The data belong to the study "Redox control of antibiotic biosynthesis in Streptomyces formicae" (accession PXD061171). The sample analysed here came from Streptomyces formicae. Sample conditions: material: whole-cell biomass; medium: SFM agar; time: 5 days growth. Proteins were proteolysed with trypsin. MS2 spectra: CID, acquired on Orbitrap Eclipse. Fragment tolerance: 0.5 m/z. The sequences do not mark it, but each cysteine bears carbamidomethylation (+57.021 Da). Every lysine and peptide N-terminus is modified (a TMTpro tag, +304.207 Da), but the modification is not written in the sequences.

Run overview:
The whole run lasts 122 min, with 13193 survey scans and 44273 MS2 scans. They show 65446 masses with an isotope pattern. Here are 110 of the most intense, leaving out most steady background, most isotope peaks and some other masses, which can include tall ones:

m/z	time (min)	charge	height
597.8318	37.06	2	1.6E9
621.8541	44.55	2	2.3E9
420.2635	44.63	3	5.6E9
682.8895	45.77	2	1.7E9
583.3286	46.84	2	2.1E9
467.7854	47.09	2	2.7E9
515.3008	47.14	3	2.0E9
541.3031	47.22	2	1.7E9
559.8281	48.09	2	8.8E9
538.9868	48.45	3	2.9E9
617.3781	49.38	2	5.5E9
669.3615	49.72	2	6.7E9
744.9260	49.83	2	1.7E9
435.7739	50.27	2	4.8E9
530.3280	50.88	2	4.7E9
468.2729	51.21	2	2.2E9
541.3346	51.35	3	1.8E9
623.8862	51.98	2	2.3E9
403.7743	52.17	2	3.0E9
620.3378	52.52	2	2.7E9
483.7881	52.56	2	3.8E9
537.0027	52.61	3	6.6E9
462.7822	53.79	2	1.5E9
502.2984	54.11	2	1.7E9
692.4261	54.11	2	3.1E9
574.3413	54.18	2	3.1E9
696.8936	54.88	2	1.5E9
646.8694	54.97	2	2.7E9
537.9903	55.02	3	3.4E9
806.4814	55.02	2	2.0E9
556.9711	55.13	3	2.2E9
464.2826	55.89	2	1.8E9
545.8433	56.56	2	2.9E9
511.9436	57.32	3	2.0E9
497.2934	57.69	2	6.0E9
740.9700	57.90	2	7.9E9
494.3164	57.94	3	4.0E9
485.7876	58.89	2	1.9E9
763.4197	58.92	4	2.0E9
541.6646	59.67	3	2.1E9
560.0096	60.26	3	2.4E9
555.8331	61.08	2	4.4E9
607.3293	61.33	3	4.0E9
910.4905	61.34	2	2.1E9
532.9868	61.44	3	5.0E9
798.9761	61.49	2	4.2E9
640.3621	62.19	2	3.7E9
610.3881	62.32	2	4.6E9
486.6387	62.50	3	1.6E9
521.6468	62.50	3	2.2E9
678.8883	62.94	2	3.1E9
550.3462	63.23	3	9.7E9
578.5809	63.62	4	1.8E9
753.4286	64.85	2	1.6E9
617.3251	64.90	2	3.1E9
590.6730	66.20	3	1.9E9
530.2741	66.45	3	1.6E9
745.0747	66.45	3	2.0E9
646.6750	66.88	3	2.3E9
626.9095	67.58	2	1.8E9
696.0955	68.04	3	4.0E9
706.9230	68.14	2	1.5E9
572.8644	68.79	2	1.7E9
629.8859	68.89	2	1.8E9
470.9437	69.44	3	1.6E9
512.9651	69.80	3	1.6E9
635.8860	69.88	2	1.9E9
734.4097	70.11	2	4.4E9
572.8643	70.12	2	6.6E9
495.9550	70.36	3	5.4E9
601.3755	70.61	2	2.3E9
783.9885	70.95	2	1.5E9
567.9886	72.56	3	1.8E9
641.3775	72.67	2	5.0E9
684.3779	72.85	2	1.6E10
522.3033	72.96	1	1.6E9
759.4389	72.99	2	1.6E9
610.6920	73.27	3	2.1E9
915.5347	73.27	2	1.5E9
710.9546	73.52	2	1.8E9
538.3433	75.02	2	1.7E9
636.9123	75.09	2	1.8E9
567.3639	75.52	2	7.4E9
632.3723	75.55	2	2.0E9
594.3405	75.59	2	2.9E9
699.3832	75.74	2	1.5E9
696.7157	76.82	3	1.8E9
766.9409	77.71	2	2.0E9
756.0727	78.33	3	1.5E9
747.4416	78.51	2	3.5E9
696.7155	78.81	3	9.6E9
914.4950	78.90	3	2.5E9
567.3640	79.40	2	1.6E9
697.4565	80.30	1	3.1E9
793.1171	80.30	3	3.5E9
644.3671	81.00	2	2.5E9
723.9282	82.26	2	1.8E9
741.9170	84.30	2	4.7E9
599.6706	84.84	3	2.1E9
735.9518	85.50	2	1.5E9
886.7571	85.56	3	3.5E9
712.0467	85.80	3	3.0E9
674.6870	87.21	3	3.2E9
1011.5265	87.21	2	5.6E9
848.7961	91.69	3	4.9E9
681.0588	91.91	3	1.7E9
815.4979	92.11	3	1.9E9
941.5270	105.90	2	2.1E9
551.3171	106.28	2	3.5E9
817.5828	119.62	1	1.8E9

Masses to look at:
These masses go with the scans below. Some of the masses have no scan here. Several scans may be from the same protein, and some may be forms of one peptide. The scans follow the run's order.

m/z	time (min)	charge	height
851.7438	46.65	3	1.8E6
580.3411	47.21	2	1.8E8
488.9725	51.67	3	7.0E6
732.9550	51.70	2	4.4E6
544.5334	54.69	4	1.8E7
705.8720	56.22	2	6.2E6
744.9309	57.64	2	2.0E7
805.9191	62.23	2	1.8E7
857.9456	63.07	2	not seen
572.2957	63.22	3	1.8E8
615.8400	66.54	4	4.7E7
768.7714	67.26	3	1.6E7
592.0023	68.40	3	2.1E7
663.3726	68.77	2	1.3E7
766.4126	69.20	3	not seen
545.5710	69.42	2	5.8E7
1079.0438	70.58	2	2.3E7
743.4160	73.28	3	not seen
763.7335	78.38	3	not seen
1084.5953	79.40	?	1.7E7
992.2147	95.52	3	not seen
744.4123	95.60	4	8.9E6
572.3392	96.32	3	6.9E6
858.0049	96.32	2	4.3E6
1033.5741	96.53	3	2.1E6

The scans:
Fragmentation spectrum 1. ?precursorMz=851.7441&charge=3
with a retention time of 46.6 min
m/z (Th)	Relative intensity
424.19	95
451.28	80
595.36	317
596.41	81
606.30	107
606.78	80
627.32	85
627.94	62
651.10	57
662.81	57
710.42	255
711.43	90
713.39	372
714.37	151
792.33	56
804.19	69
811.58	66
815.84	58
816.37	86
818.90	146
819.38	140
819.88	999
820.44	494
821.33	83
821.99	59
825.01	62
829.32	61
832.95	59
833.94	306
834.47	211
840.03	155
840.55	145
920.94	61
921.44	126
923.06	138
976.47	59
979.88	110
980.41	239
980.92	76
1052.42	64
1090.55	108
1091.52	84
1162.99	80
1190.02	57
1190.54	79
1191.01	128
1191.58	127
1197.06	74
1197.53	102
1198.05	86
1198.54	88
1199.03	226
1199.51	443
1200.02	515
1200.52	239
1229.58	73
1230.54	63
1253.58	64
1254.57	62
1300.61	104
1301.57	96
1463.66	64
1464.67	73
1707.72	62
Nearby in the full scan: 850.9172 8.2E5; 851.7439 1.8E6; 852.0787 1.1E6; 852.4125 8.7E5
Proposed peptides:
1) SGTYPCSTAAYNEHDGSK, 0.99
Peak labels:
424.19	y5^2
451.28	y1
595.36	y3
596.41	y3 iso1
606.30	b9-H2O^2
627.32	y8^2
651.10	b10^2
662.81	y9^2
710.42	y4
711.43	y4 iso1
713.39	b4
714.37	b4 iso1
920.94	y14^2
976.47	y6
980.41	b15^2
1090.55	y7
1091.52	y7 iso1
1229.58	b9
1230.54	b9 iso1
1253.58	y8
1254.57	y8 iso1
1300.61	b10
1301.57	b10 iso1
1463.66	b11
1464.67	b11 iso1

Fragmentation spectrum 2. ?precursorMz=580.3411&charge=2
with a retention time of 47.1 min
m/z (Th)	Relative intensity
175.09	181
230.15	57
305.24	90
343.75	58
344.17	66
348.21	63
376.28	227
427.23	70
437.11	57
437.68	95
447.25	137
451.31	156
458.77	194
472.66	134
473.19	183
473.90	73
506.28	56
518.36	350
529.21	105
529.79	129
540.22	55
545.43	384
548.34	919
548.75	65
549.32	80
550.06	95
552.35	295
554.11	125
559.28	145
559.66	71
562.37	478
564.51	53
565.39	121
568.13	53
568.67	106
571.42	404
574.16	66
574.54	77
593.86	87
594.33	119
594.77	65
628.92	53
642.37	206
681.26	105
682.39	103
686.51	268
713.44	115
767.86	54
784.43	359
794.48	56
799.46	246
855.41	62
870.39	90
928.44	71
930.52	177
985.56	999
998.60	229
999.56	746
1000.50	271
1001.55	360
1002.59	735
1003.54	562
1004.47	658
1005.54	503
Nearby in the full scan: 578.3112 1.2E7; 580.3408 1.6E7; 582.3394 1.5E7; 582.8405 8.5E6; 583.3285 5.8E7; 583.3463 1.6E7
Proposed peptides:
1) AAAPALADR, 0.99
Peak labels:
175.09	y1
344.17	y3-NH3
376.28	b1
447.25	b2
518.36	b3
545.43	y5
571.42	prec-H2O^2
642.37	y6
686.51	b5
713.44	y7
784.43	y8
799.46	b6
985.56	b8

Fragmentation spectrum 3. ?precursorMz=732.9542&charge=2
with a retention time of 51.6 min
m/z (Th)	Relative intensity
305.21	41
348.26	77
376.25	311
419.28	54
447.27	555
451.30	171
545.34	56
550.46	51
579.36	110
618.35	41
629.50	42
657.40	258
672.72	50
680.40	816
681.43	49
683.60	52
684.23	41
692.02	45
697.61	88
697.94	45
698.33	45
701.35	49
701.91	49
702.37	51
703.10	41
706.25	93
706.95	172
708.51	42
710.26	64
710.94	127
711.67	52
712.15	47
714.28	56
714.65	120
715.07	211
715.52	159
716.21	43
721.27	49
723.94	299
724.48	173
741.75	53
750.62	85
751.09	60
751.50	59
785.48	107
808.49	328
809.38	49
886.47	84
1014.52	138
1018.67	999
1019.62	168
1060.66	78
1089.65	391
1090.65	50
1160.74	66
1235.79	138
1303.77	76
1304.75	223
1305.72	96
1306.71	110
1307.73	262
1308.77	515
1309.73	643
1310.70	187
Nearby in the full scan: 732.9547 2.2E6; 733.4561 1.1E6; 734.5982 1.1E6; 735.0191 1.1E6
Proposed peptides:
1) AAPIGATQK, 0.99
Peak labels:
348.26	a1
376.25	b1
419.28	a2
447.27	b2
451.30	y1
545.34	y8^2
579.36	y2
629.50	a4
657.40	b4
680.40	y3
681.43	y3 iso1
723.94	prec-H2O^2
785.48	b6
808.49	y5
809.38	y5 iso1
886.47	b7
1014.52	b8
1018.67	y7
1019.62	y7 iso1
1089.65	y8
1090.65	y8 iso1

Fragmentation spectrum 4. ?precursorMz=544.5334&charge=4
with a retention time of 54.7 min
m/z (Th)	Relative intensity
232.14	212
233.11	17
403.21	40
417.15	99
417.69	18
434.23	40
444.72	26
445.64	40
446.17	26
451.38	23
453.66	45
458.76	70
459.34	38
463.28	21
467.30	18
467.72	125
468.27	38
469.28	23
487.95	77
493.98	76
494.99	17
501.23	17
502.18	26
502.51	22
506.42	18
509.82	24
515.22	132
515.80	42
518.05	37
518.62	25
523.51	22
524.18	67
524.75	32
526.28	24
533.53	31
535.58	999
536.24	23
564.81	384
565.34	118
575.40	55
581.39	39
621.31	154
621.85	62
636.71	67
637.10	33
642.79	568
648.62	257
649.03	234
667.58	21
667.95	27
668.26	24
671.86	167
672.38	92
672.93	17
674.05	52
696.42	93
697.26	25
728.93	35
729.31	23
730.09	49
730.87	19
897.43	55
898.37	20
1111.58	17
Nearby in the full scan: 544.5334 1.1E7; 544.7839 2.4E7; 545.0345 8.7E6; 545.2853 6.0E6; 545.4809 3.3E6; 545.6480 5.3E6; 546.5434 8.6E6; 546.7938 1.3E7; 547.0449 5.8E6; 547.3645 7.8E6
Proposed peptides:
1) EFDHTLPSRPSISGDGR, 0.99
Peak labels:
232.14	y2
417.15	b4^2
434.23	b1
467.72	b5^2
564.81	y11^2
581.39	b2
621.31	y12^2
642.79	b15-H2O^3
648.62	b15^3
671.86	y13^2
696.42	b3
697.26	b3 iso1

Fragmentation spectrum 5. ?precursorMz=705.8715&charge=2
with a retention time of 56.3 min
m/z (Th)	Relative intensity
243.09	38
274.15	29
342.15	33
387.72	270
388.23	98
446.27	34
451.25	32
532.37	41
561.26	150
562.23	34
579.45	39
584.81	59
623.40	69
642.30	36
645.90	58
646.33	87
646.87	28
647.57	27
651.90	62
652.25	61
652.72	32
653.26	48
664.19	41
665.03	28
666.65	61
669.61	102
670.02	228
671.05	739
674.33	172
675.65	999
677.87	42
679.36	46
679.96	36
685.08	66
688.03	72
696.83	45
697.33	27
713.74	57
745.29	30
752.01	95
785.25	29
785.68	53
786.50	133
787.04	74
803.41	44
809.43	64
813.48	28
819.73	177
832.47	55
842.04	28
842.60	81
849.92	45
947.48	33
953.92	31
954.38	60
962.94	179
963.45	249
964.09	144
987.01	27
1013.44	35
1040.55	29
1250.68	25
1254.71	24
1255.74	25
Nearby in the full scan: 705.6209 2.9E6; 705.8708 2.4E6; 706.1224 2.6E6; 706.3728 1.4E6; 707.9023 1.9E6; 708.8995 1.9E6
Proposed peptides: no reliable match

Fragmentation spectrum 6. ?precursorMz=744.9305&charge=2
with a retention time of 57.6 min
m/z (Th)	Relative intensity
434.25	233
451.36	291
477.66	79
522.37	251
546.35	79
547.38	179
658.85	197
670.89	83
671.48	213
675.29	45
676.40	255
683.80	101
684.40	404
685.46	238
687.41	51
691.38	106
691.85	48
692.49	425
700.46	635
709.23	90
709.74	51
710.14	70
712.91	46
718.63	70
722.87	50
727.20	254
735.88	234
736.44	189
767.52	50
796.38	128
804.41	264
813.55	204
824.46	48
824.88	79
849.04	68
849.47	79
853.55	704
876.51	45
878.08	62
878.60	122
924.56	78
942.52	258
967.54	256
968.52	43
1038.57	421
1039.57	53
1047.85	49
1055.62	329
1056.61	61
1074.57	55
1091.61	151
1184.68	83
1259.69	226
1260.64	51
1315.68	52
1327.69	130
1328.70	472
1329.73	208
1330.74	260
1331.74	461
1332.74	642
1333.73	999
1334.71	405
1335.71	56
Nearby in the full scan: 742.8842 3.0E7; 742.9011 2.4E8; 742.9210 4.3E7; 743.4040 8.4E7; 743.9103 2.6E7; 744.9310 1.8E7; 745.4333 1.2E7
Proposed peptides:
1) EIEQYAK, 0.99
Peak labels:
434.25	b1
451.36	y1
522.37	y2
547.38	b2
676.40	b3
685.46	y3
735.88	prec-H2O^2
796.38	y4-NH3
804.41	b4
813.55	y4
924.56	y5-H2O
942.52	y5
967.54	b5
968.52	b5 iso1
1038.57	b6
1039.57	b6 iso1
1055.62	y6
1056.61	y6 iso1

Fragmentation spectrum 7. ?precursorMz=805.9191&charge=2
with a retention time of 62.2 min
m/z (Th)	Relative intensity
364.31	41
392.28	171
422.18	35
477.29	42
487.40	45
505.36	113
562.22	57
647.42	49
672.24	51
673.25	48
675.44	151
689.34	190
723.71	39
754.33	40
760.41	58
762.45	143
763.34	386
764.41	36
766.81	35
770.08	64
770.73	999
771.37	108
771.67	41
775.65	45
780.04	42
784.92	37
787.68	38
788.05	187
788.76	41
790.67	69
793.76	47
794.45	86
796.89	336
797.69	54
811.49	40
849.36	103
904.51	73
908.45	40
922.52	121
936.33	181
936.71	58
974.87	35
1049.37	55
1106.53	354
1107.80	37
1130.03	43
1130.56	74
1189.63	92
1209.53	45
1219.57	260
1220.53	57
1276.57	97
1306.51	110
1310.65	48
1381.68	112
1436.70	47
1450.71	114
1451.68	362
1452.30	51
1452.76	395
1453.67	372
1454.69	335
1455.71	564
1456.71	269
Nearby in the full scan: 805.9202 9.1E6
Proposed peptides:
1) SIGISCPGLSCR, 0.99
Peak labels:
364.31	a1
392.28	b1
422.18	y3
477.29	a2
487.40	b2-H2O
505.36	b2
562.22	b3
647.42	a4
672.24	y6-NH3
675.44	b4
689.34	y6
762.45	b5
796.89	prec-H2O^2
849.36	y7
904.51	b6-H2O
922.52	b6
936.33	y8
1106.53	y10
1189.63	b9
1219.57	y11
1220.53	y11 iso1
1276.57	b10
1436.70	b11

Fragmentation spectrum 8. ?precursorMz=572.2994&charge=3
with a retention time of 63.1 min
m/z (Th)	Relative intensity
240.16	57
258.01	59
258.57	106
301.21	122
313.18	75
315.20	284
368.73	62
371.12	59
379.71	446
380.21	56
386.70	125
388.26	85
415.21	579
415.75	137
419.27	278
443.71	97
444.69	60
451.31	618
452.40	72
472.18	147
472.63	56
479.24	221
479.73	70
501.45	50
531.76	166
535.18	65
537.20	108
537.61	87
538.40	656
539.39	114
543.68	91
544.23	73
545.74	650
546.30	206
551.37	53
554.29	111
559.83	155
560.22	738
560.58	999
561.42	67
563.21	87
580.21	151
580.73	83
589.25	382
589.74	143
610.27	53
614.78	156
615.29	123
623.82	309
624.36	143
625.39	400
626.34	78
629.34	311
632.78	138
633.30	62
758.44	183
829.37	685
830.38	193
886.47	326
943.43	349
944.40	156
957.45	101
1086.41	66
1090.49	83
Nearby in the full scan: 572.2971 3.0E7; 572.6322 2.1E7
Proposed peptides:
1) NPLEQPDWQQR, 0.90
Peak labels:
315.20	b3^2
379.71	b4^2
415.21	y6^2
419.27	b1
443.71	b5^2
479.24	y7^2
543.68	y8^2
629.34	b3
758.44	b4
829.37	y6
830.38	y6 iso1
886.47	b5
957.45	y7
1086.41	y8

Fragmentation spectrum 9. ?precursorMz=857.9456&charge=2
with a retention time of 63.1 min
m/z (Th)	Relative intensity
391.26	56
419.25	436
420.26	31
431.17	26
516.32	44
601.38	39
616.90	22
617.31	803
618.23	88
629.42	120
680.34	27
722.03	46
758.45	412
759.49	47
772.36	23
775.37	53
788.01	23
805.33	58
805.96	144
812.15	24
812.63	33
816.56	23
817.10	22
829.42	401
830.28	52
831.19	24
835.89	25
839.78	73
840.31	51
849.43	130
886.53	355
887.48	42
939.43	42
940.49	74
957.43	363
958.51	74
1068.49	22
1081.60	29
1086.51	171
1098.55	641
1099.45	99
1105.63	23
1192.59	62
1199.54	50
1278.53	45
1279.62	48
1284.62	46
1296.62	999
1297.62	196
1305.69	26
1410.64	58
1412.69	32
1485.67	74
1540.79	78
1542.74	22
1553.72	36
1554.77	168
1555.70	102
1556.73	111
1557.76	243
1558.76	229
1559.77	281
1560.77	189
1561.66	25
The same neutral mass as scan 8, in a different charge state and at about the same time. The peaks in common include scan 8's b1, b3, b4, b5, y6, y7 and y8.
Proposed peptides:
1) NPLEQPDWQQR, 0.99
Peak labels:
391.26	a1
419.25	b1
420.26	b1 iso1
431.17	y3
516.32	b2
601.38	a3
617.31	y4
618.23	y4 iso1
629.42	b3
758.45	b4
759.49	b4 iso1
829.42	y6
830.28	y6 iso1
886.53	b5
887.48	b5 iso1
939.43	y7-H2O
940.49	y7-NH3
957.43	y7
958.51	y7 iso1
1068.49	y8-H2O
1081.60	b7-NH3
1086.51	y8
1098.55	b7
1099.45	b7 iso1
1199.54	y9
1279.62	y10-NH3
1284.62	b8
1296.62	y10
1297.62	y10 iso1
1412.69	b9
1540.79	b10

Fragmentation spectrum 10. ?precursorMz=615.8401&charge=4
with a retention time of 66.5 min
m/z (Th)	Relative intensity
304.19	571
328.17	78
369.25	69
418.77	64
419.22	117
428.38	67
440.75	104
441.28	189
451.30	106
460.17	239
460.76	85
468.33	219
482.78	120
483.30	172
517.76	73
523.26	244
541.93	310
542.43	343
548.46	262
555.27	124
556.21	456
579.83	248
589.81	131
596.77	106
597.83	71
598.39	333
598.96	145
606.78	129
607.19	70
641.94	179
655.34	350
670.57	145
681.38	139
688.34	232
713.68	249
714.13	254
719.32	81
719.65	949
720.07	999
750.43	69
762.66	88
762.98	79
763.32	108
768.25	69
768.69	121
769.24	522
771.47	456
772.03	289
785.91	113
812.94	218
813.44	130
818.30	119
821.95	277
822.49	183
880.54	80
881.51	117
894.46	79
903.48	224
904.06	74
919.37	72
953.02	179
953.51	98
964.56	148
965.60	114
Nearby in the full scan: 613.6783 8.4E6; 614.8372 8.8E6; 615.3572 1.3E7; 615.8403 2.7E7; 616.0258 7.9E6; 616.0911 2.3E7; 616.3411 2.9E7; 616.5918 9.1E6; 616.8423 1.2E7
Proposed peptides:
1) KVVFLSGSDTYVHDER, 0.99
Peak labels:
304.19	y2
328.17	y5^2
369.25	b1^2
418.77	b2^2
419.22	y3
468.33	b3^2
517.76	y8^2
541.93	b4^2
556.21	y4
589.81	y10^2
598.39	b5^2
641.94	b6^2
655.34	y5
670.57	b7^2
714.13	b8^2
720.07	b14^3
763.32	y13^2
771.47	b9^2
812.94	y14^2 or b10-H2O^2
818.30	y6
821.95	b10^2
894.46	b11-H2O^2
903.48	b11^2
919.37	y7
953.02	b12^2

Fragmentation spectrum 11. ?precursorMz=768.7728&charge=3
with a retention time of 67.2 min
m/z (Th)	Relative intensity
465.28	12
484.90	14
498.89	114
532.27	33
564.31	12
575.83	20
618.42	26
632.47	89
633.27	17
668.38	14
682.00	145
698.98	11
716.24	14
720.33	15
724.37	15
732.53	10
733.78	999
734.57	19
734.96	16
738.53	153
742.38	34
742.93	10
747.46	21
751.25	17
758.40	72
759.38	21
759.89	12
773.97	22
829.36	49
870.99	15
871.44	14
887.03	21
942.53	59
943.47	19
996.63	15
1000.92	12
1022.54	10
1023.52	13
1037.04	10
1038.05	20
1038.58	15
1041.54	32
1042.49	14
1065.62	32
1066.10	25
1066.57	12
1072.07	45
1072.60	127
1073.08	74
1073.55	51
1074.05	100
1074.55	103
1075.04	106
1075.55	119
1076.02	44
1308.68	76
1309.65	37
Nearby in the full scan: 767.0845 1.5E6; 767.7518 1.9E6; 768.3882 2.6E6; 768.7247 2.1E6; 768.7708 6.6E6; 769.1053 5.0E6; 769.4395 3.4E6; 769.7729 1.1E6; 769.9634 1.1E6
Proposed peptides:
1) CVKPGLVLAPEGAGGDR, 0.99
Peak labels:
498.89	b3^2
532.27	y6
575.83	b5^2
632.47	b6^2
682.00	b7^2
738.53	b8^2
758.40	y8
759.38	y8 iso1
773.97	b9^2
829.36	y9
887.03	b11^2
942.53	y10
943.47	y10 iso1
1041.54	y11
1042.49	y11 iso1
1066.10	b16^2
1075.55	b4-H2O
1308.68	y14
1309.65	y14 iso1

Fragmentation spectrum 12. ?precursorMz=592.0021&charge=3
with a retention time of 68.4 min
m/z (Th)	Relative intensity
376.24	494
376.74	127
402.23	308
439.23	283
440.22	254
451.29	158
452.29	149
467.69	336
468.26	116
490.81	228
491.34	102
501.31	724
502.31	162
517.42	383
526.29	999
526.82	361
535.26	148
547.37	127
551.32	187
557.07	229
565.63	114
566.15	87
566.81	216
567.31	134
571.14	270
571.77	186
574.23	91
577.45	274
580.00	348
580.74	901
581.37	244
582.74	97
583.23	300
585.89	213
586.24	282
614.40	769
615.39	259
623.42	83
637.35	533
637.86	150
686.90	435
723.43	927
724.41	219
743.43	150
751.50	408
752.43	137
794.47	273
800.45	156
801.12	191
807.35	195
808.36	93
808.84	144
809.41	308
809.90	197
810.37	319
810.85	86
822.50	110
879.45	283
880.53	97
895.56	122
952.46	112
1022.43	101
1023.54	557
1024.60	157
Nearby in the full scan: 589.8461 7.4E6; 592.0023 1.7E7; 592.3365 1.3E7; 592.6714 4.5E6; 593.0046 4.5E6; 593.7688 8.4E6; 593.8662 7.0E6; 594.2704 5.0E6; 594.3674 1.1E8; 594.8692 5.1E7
Proposed peptides:
1) FVGDATGAHLVLNR, 0.99
Peak labels:
376.24	y6^2
402.23	y3
490.81	y9^2
501.31	y4
502.31	y4 iso1
526.29	y10^2
551.32	b2
580.74	b9^2
586.24	prec-H2O^3
614.40	y5
615.39	y5 iso1
637.35	b10^2
686.90	b11^2
723.43	b4
724.41	b4 iso1
743.43	b12^2
751.50	y6
752.43	y6 iso1
794.47	b5
800.45	b13^2
822.50	y7
879.45	y8
880.53	y8 iso1
895.56	b6
952.46	b7
1023.54	b8
1024.60	b8 iso1

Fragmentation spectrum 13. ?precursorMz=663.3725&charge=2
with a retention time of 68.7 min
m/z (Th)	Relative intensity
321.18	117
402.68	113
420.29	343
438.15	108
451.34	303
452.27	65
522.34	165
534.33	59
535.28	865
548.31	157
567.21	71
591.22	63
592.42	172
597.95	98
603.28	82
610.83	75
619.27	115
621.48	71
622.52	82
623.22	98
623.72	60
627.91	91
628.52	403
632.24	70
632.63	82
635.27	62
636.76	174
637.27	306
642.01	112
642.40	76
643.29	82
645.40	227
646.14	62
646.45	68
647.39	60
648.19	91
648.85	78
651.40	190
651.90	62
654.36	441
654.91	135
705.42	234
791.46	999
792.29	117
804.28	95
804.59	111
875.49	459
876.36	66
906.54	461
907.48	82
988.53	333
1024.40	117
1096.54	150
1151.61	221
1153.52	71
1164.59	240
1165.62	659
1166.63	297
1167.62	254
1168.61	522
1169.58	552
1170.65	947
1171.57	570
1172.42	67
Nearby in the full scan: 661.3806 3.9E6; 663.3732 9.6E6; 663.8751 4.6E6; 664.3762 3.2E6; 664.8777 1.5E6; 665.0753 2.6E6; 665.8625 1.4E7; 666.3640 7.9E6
Proposed peptides:
1) DDGLVAIYR, 0.99
Peak labels:
321.18	y2-NH3
420.29	b1
451.34	y3
452.27	y3 iso1
522.34	y4
535.28	b2
592.42	b3
621.48	y5
654.36	prec-H2O^2
705.42	b4
791.46	y7
792.29	y7 iso1
804.59	b5
875.49	b6
876.36	b6 iso1
906.54	y8
907.48	y8 iso1
988.53	b7
1151.61	b8

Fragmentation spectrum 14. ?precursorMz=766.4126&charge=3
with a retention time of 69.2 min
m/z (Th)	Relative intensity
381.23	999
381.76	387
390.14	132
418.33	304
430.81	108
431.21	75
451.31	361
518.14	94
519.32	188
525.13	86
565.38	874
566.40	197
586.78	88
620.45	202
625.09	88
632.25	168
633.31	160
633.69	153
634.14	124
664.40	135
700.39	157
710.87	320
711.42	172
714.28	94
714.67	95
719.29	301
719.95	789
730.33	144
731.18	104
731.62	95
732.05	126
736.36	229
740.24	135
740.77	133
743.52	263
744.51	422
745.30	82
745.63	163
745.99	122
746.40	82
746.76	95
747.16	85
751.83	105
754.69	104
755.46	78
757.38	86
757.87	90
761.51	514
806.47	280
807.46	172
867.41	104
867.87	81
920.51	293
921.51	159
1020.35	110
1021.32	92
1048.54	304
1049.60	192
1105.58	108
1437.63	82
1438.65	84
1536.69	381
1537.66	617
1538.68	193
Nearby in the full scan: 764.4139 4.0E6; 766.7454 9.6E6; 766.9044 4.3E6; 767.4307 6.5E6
Proposed peptides:
1) ITTWNQGCGDVPVNK, 0.99
Peak labels:
381.23	y4^2
418.33	b1
430.81	y5^2
451.31	y1
519.32	b2
565.38	y2
566.40	y2 iso1
620.45	b3
664.40	y3
719.29	b10^2
743.52	y4-H2O
761.51	y4
806.47	b4
807.46	b4 iso1
867.41	b13^2
920.51	b5
921.51	b5 iso1
1048.54	b6
1049.60	b6 iso1
1105.58	b7
1437.63	b10
1438.65	b10 iso1
1536.69	b11

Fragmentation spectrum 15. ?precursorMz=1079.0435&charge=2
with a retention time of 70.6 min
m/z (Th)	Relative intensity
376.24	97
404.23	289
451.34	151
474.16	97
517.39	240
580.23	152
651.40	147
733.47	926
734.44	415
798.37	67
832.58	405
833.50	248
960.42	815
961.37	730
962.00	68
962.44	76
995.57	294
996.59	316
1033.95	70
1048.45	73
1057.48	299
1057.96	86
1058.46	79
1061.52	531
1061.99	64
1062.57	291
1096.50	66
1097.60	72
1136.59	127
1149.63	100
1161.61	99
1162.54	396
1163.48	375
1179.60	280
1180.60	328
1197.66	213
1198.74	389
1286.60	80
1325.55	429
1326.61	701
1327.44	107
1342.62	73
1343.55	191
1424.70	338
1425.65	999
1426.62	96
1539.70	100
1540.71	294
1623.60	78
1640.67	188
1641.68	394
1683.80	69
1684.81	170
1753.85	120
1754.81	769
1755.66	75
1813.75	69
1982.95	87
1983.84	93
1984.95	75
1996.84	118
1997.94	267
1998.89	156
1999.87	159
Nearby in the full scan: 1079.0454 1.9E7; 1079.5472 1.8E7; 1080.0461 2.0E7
Proposed peptides:
1) VLTDVYTTPGGCDEAVR, 0.99
Peak labels:
376.24	a1
404.23	b1
474.16	y4
517.39	b2
733.47	b4
734.44	b4 iso1
832.58	b5
833.50	b5 iso1
960.42	y9
995.57	b6
1061.52	y10
1096.50	b7
1162.54	y11
1179.60	b8-H2O
1197.66	b8
1325.55	y12
1424.70	y13
1539.70	y14
1623.60	y15-NH3
1640.67	y15
1683.80	b13
1753.85	y16
1982.95	b16
1983.84	b16 iso1

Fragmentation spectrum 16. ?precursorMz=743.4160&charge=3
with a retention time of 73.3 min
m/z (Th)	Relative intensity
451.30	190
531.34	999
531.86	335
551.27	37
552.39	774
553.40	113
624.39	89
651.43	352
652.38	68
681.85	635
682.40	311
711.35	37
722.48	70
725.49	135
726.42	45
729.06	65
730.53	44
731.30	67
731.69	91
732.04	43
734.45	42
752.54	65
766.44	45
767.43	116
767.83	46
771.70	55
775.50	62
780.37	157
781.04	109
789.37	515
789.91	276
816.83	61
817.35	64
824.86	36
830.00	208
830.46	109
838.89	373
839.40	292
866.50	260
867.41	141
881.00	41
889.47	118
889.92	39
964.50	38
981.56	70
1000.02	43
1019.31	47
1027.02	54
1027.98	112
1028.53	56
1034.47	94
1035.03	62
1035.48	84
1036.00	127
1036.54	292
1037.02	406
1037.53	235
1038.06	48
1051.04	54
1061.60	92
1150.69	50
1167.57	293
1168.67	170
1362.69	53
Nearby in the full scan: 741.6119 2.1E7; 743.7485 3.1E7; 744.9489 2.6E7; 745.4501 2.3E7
Proposed peptides:
1) RPVAAFDWDNTVTK, 0.99
Peak labels:
451.30	y1
531.34	b7^2
552.39	y2
553.40	y2 iso1
624.39	b8^2
651.43	y3
652.38	y3 iso1
681.85	b9^2
711.35	b4-NH3
734.45	y4-H2O
752.54	y4
780.37	b11-H2O^2
789.37	b11^2
830.00	b12-H2O^2
838.89	b12^2
866.50	y5
867.41	y5 iso1
889.47	b13^2
964.50	y6-NH3
981.56	y6
1061.60	b7
1167.57	y7
1168.67	y7 iso1
1362.69	b9

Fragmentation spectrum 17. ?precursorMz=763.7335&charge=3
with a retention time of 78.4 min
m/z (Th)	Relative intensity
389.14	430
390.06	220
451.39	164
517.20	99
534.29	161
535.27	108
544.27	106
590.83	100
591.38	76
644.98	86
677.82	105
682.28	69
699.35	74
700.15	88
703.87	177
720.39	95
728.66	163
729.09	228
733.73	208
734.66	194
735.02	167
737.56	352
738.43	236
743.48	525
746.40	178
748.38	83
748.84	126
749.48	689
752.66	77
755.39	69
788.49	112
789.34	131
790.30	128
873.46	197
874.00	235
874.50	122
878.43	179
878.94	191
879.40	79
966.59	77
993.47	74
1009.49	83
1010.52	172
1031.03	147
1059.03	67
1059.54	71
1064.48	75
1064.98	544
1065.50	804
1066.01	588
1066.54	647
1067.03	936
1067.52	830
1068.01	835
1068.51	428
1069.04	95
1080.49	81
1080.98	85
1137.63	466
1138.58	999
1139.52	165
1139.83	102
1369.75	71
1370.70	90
Proposed peptides: no peptide assigned

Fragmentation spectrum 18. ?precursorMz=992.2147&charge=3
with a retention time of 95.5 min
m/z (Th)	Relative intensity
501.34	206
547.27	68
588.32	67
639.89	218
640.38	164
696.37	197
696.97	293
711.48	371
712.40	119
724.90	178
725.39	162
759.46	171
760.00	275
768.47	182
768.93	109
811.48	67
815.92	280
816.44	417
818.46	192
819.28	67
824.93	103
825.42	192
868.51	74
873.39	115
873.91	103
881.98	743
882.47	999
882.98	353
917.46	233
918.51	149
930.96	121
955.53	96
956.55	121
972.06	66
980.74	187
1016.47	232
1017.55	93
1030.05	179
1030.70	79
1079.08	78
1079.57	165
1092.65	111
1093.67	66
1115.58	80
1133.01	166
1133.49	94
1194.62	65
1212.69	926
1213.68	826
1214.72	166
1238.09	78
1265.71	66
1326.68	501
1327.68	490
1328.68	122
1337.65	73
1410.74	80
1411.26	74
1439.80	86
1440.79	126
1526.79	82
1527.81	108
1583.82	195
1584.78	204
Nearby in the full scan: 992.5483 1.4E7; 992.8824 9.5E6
Proposed peptides:
1) PVPIPFHGELGSLNPVVVTEAAAAER, 0.99
Peak labels:
501.34	b2
588.32	y6
639.89	b9^2
696.37	b10^2
711.48	b4
712.40	b4 iso1
724.90	b11^2
768.47	b12^2
815.92	b13-H2O^2
818.46	y8
819.28	y8 iso1
824.93	b13^2
882.47	b14^2
917.46	y9
918.51	y9 iso1
930.96	b15^2
955.53	b6
1016.47	y10
1017.55	y10 iso1
1030.05	b17^2
1079.57	b18^2
1092.65	b7
1093.67	b7 iso1
1115.58	y11
1133.01	y22^2
1212.69	y12
1213.68	y12 iso1
1238.09	y24^2
1265.71	b22^2
1326.68	y13
1327.68	y13 iso1
1439.80	y14
1526.79	y15
1583.82	y16
1584.78	y16 iso1

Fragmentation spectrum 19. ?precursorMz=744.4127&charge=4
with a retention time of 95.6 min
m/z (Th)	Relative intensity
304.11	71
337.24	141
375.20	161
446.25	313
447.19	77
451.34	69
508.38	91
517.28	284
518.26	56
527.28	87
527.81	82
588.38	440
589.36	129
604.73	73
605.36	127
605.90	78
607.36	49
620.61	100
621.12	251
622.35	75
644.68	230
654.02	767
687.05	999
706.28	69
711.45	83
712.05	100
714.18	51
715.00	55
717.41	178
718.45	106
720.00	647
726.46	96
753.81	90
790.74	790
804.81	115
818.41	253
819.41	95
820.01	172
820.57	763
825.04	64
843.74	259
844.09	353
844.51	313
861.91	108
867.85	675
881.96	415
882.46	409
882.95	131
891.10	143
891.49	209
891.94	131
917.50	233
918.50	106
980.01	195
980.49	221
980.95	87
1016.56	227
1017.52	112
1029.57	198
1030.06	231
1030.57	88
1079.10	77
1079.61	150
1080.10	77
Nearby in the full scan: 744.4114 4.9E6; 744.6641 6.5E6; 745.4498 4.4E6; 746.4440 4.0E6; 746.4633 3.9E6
The same neutral mass as scan 18, in a different charge state and at about the same time. Shared peaks include scan 18's b4, b13^2, b17^2, b18^2, y6, y8, y9 and y10.
Proposed peptides:
1) PVPIPFHGELGSLNPVVVTEAAAAER, 0.99
Peak labels:
304.11	y2
375.20	y3
446.25	y4
447.19	y4 iso1
517.28	y5
518.26	y5 iso1
588.38	y6
589.36	y6 iso1
711.45	b4
717.41	y7
718.45	y7 iso1
818.41	y8
819.41	y8 iso1
825.04	b13^2
881.96	b14^2
917.50	y9
918.50	y9 iso1
980.01	b16^2
1016.56	y10
1017.52	y10 iso1
1030.06	b17^2
1079.61	b18^2

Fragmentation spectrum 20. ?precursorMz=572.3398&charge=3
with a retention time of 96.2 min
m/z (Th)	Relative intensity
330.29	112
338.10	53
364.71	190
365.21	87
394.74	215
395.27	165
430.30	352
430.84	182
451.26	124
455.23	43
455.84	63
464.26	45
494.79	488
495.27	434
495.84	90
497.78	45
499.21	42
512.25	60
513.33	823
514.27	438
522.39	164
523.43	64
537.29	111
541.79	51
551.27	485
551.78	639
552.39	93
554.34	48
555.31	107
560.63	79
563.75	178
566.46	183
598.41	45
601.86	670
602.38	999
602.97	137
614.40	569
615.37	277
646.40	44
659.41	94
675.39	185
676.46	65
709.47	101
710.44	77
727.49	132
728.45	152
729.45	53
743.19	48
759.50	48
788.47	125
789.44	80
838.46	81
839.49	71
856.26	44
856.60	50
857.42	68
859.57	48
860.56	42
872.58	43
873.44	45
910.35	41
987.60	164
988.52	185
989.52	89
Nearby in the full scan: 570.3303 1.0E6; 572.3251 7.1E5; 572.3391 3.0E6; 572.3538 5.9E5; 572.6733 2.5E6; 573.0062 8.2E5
Proposed peptides:
1) GAELLAELTPLAGR, 0.90
Peak labels:
364.71	y7^2
430.30	b6^2
464.26	y9^2
494.79	b7^2
513.33	y5
551.78	b8^2
566.46	prec-H2O^3
601.86	b9^2
614.40	y6
615.37	y6 iso1
675.39	b4
676.46	b4 iso1
709.47	y7-H2O
727.49	y7
788.47	b5
789.44	b5 iso1
838.46	y8-H2O
856.60	y8
859.57	b6
988.52	b7
989.52	b7 iso1

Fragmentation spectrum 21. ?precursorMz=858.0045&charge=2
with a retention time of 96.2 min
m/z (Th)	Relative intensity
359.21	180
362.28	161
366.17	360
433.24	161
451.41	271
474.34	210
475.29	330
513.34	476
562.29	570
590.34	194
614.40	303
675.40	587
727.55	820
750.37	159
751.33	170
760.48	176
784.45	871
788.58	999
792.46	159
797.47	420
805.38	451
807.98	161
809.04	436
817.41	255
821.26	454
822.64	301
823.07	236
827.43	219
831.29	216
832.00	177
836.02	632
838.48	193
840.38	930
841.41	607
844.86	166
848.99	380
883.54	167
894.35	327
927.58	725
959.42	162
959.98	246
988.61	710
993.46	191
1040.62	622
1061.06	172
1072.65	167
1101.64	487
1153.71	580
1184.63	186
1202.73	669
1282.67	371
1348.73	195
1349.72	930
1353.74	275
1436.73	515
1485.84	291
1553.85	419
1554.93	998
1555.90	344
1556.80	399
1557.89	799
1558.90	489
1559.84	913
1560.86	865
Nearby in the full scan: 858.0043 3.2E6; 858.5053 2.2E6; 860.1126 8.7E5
The same neutral mass as scan 20, in a different charge state and at about the same time. The peaks in common include that scan's b4, b5, b7, y5, y6 and y7.
Proposed peptides:
1) GAELLAELTPLAGR, 0.99
Peak labels:
362.28	b1
433.24	b2
513.34	y5
562.29	b3
614.40	y6
675.40	b4
727.55	y7
760.48	a5
788.58	b5
838.48	y8-H2O
848.99	prec-H2O^2
927.58	y9
988.61	b7
1040.62	y10
1101.64	b8
1153.71	y11
1184.63	b9-H2O
1202.73	b9
1282.67	y12
1353.74	y13

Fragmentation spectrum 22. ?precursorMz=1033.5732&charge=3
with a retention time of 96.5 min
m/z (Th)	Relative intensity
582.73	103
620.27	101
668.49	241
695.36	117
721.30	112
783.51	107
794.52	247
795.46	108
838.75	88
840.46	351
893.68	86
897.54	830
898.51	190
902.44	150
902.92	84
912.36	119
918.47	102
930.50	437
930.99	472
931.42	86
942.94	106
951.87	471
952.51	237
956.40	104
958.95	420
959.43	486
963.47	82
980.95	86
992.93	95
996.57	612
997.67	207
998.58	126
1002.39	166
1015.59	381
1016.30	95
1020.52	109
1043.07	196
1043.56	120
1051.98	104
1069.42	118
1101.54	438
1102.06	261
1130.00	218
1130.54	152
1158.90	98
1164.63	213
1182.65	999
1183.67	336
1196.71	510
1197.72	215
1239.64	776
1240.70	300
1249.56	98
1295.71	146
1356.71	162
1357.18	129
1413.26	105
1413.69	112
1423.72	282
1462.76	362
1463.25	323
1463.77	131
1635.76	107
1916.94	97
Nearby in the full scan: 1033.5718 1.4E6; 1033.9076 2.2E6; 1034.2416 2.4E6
Proposed peptides:
1) QYVVSSTLGPSPDPAVTVVGGDPLALVR, 0.99
Peak labels:
668.49	y6
695.36	b3
783.51	y7
794.52	b4
795.46	b4 iso1
838.75	y17^2
840.46	y8
893.68	b15-H2O^2
897.54	y9
898.51	y9 iso1
902.44	b15^2
930.99	y19^2
951.87	b16^2
959.43	y20^2
996.57	y10
997.67	y10 iso1
1002.39	b17^2
1015.59	y21^2
1043.07	b18-H2O^2
1051.98	b18^2
1101.54	b19^2
1130.00	b20^2
1158.90	b21^2
1164.63	b8-H2O
1182.65	b8
1183.67	b8 iso1
1196.71	y12
1197.72	y12 iso1
1239.64	b9
1240.70	b9 iso1
1295.71	y13
1356.71	b25^2
1413.69	b26^2
1423.72	b11
1462.76	b27^2
1635.76	b13
1916.94	y20

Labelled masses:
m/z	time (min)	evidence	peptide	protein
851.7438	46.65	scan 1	SGTYPCSTAAYNEHDGSK	phosphoserine phosphatase (A0A291Q491)
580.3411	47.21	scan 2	AAAPALADR	2,5-dioxovalerate dehydrogenase (A0A291Q5J3)
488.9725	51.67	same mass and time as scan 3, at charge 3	AAPIGATQK	phosphoserine phosphatase (A0A291Q491)
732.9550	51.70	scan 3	AAPIGATQK	phosphoserine phosphatase (A0A291Q491)
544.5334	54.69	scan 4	EFDHTLPSRPSISGDGR	Uncharacterized protein (A0A291QMY5)
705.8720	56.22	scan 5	no label	-
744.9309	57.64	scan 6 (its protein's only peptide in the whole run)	EIEQYAK	Arylsulfatase regulatory protein (A0A291QD19) (rests on one peptide)
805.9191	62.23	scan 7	SIGISCPGLSCR	Uncharacterized protein (A0A291QMY5)
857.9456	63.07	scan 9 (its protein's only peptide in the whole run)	NPLEQPDWQQR	Triacylglycerol lipase (A0A291QD68) (rests on one peptide)
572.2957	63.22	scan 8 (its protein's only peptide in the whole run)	NPLEQPDWQQR	Triacylglycerol lipase (A0A291QD68) (rests on one peptide)
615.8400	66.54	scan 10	KVVFLSGSDTYVHDER	Uncharacterized protein (A0A291QMY5)
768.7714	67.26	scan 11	CVKPGLVLAPEGAGGDR	2,5-dioxovalerate dehydrogenase (A0A291Q5J3)
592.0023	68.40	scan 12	FVGDATGAHLVLNR	phosphoserine phosphatase (A0A291Q491)
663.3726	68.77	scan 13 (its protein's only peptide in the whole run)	DDGLVAIYR	Type II/IV secretion system ATP hydrolase TadA/VirB11/CpaF, TadA subfamily (A0A291QF25) (rests on one peptide)
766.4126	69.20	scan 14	ITTWNQGCGDVPVNK	phosphoserine phosphatase (A0A291Q491)
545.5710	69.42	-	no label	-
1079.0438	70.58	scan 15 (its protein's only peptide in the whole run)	VLTDVYTTPGGCDEAVR	NUDIX hydrolase (A0ABY3WNR1) (rests on one peptide)
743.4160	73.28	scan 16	RPVAAFDWDNTVTK	phosphoserine phosphatase (A0A291Q491)
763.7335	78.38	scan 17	no label	-
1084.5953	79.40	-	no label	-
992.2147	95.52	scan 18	PVPIPFHGELGSLNPVVVTEAAAAER	2,5-dioxovalerate dehydrogenase (A0A291Q5J3)
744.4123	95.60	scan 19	PVPIPFHGELGSLNPVVVTEAAAAER	2,5-dioxovalerate dehydrogenase (A0A291Q5J3)
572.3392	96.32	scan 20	GAELLAELTPLAGR	2,5-dioxovalerate dehydrogenase (A0A291Q5J3)
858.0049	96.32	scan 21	GAELLAELTPLAGR	2,5-dioxovalerate dehydrogenase (A0A291Q5J3)
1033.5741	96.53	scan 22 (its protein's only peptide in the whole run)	QYVVSSTLGPSPDPAVTVVGGDPLALVR	Dihydrofolate reductase (A0A291Q527) (rests on one peptide)

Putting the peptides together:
- Scans 1, 3, 12, 14 and 16: 5 peptides of phosphoserine phosphatase (KY5_1404c, A0A291Q491). These scans cover residues 84-97, 218-226, 294-308, 357-370 and 401-418 of its 437 residues.
- Scans 2, 11, 18, 19, 20 and 21: 4 peptides of 2,5-dioxovalerate dehydrogenase (KY5_1790c, A0A291Q5J3). These scans cover residues 17-25, 216-241, 261-277 and 400-413 of its 489 residues.
- Scans 4, 7 and 10: 3 peptides of Uncharacterized protein (KY5_7900c, A0A291QMY5). These scans cover residues 151-162, 203-219 and 263-278 of its 370 residues.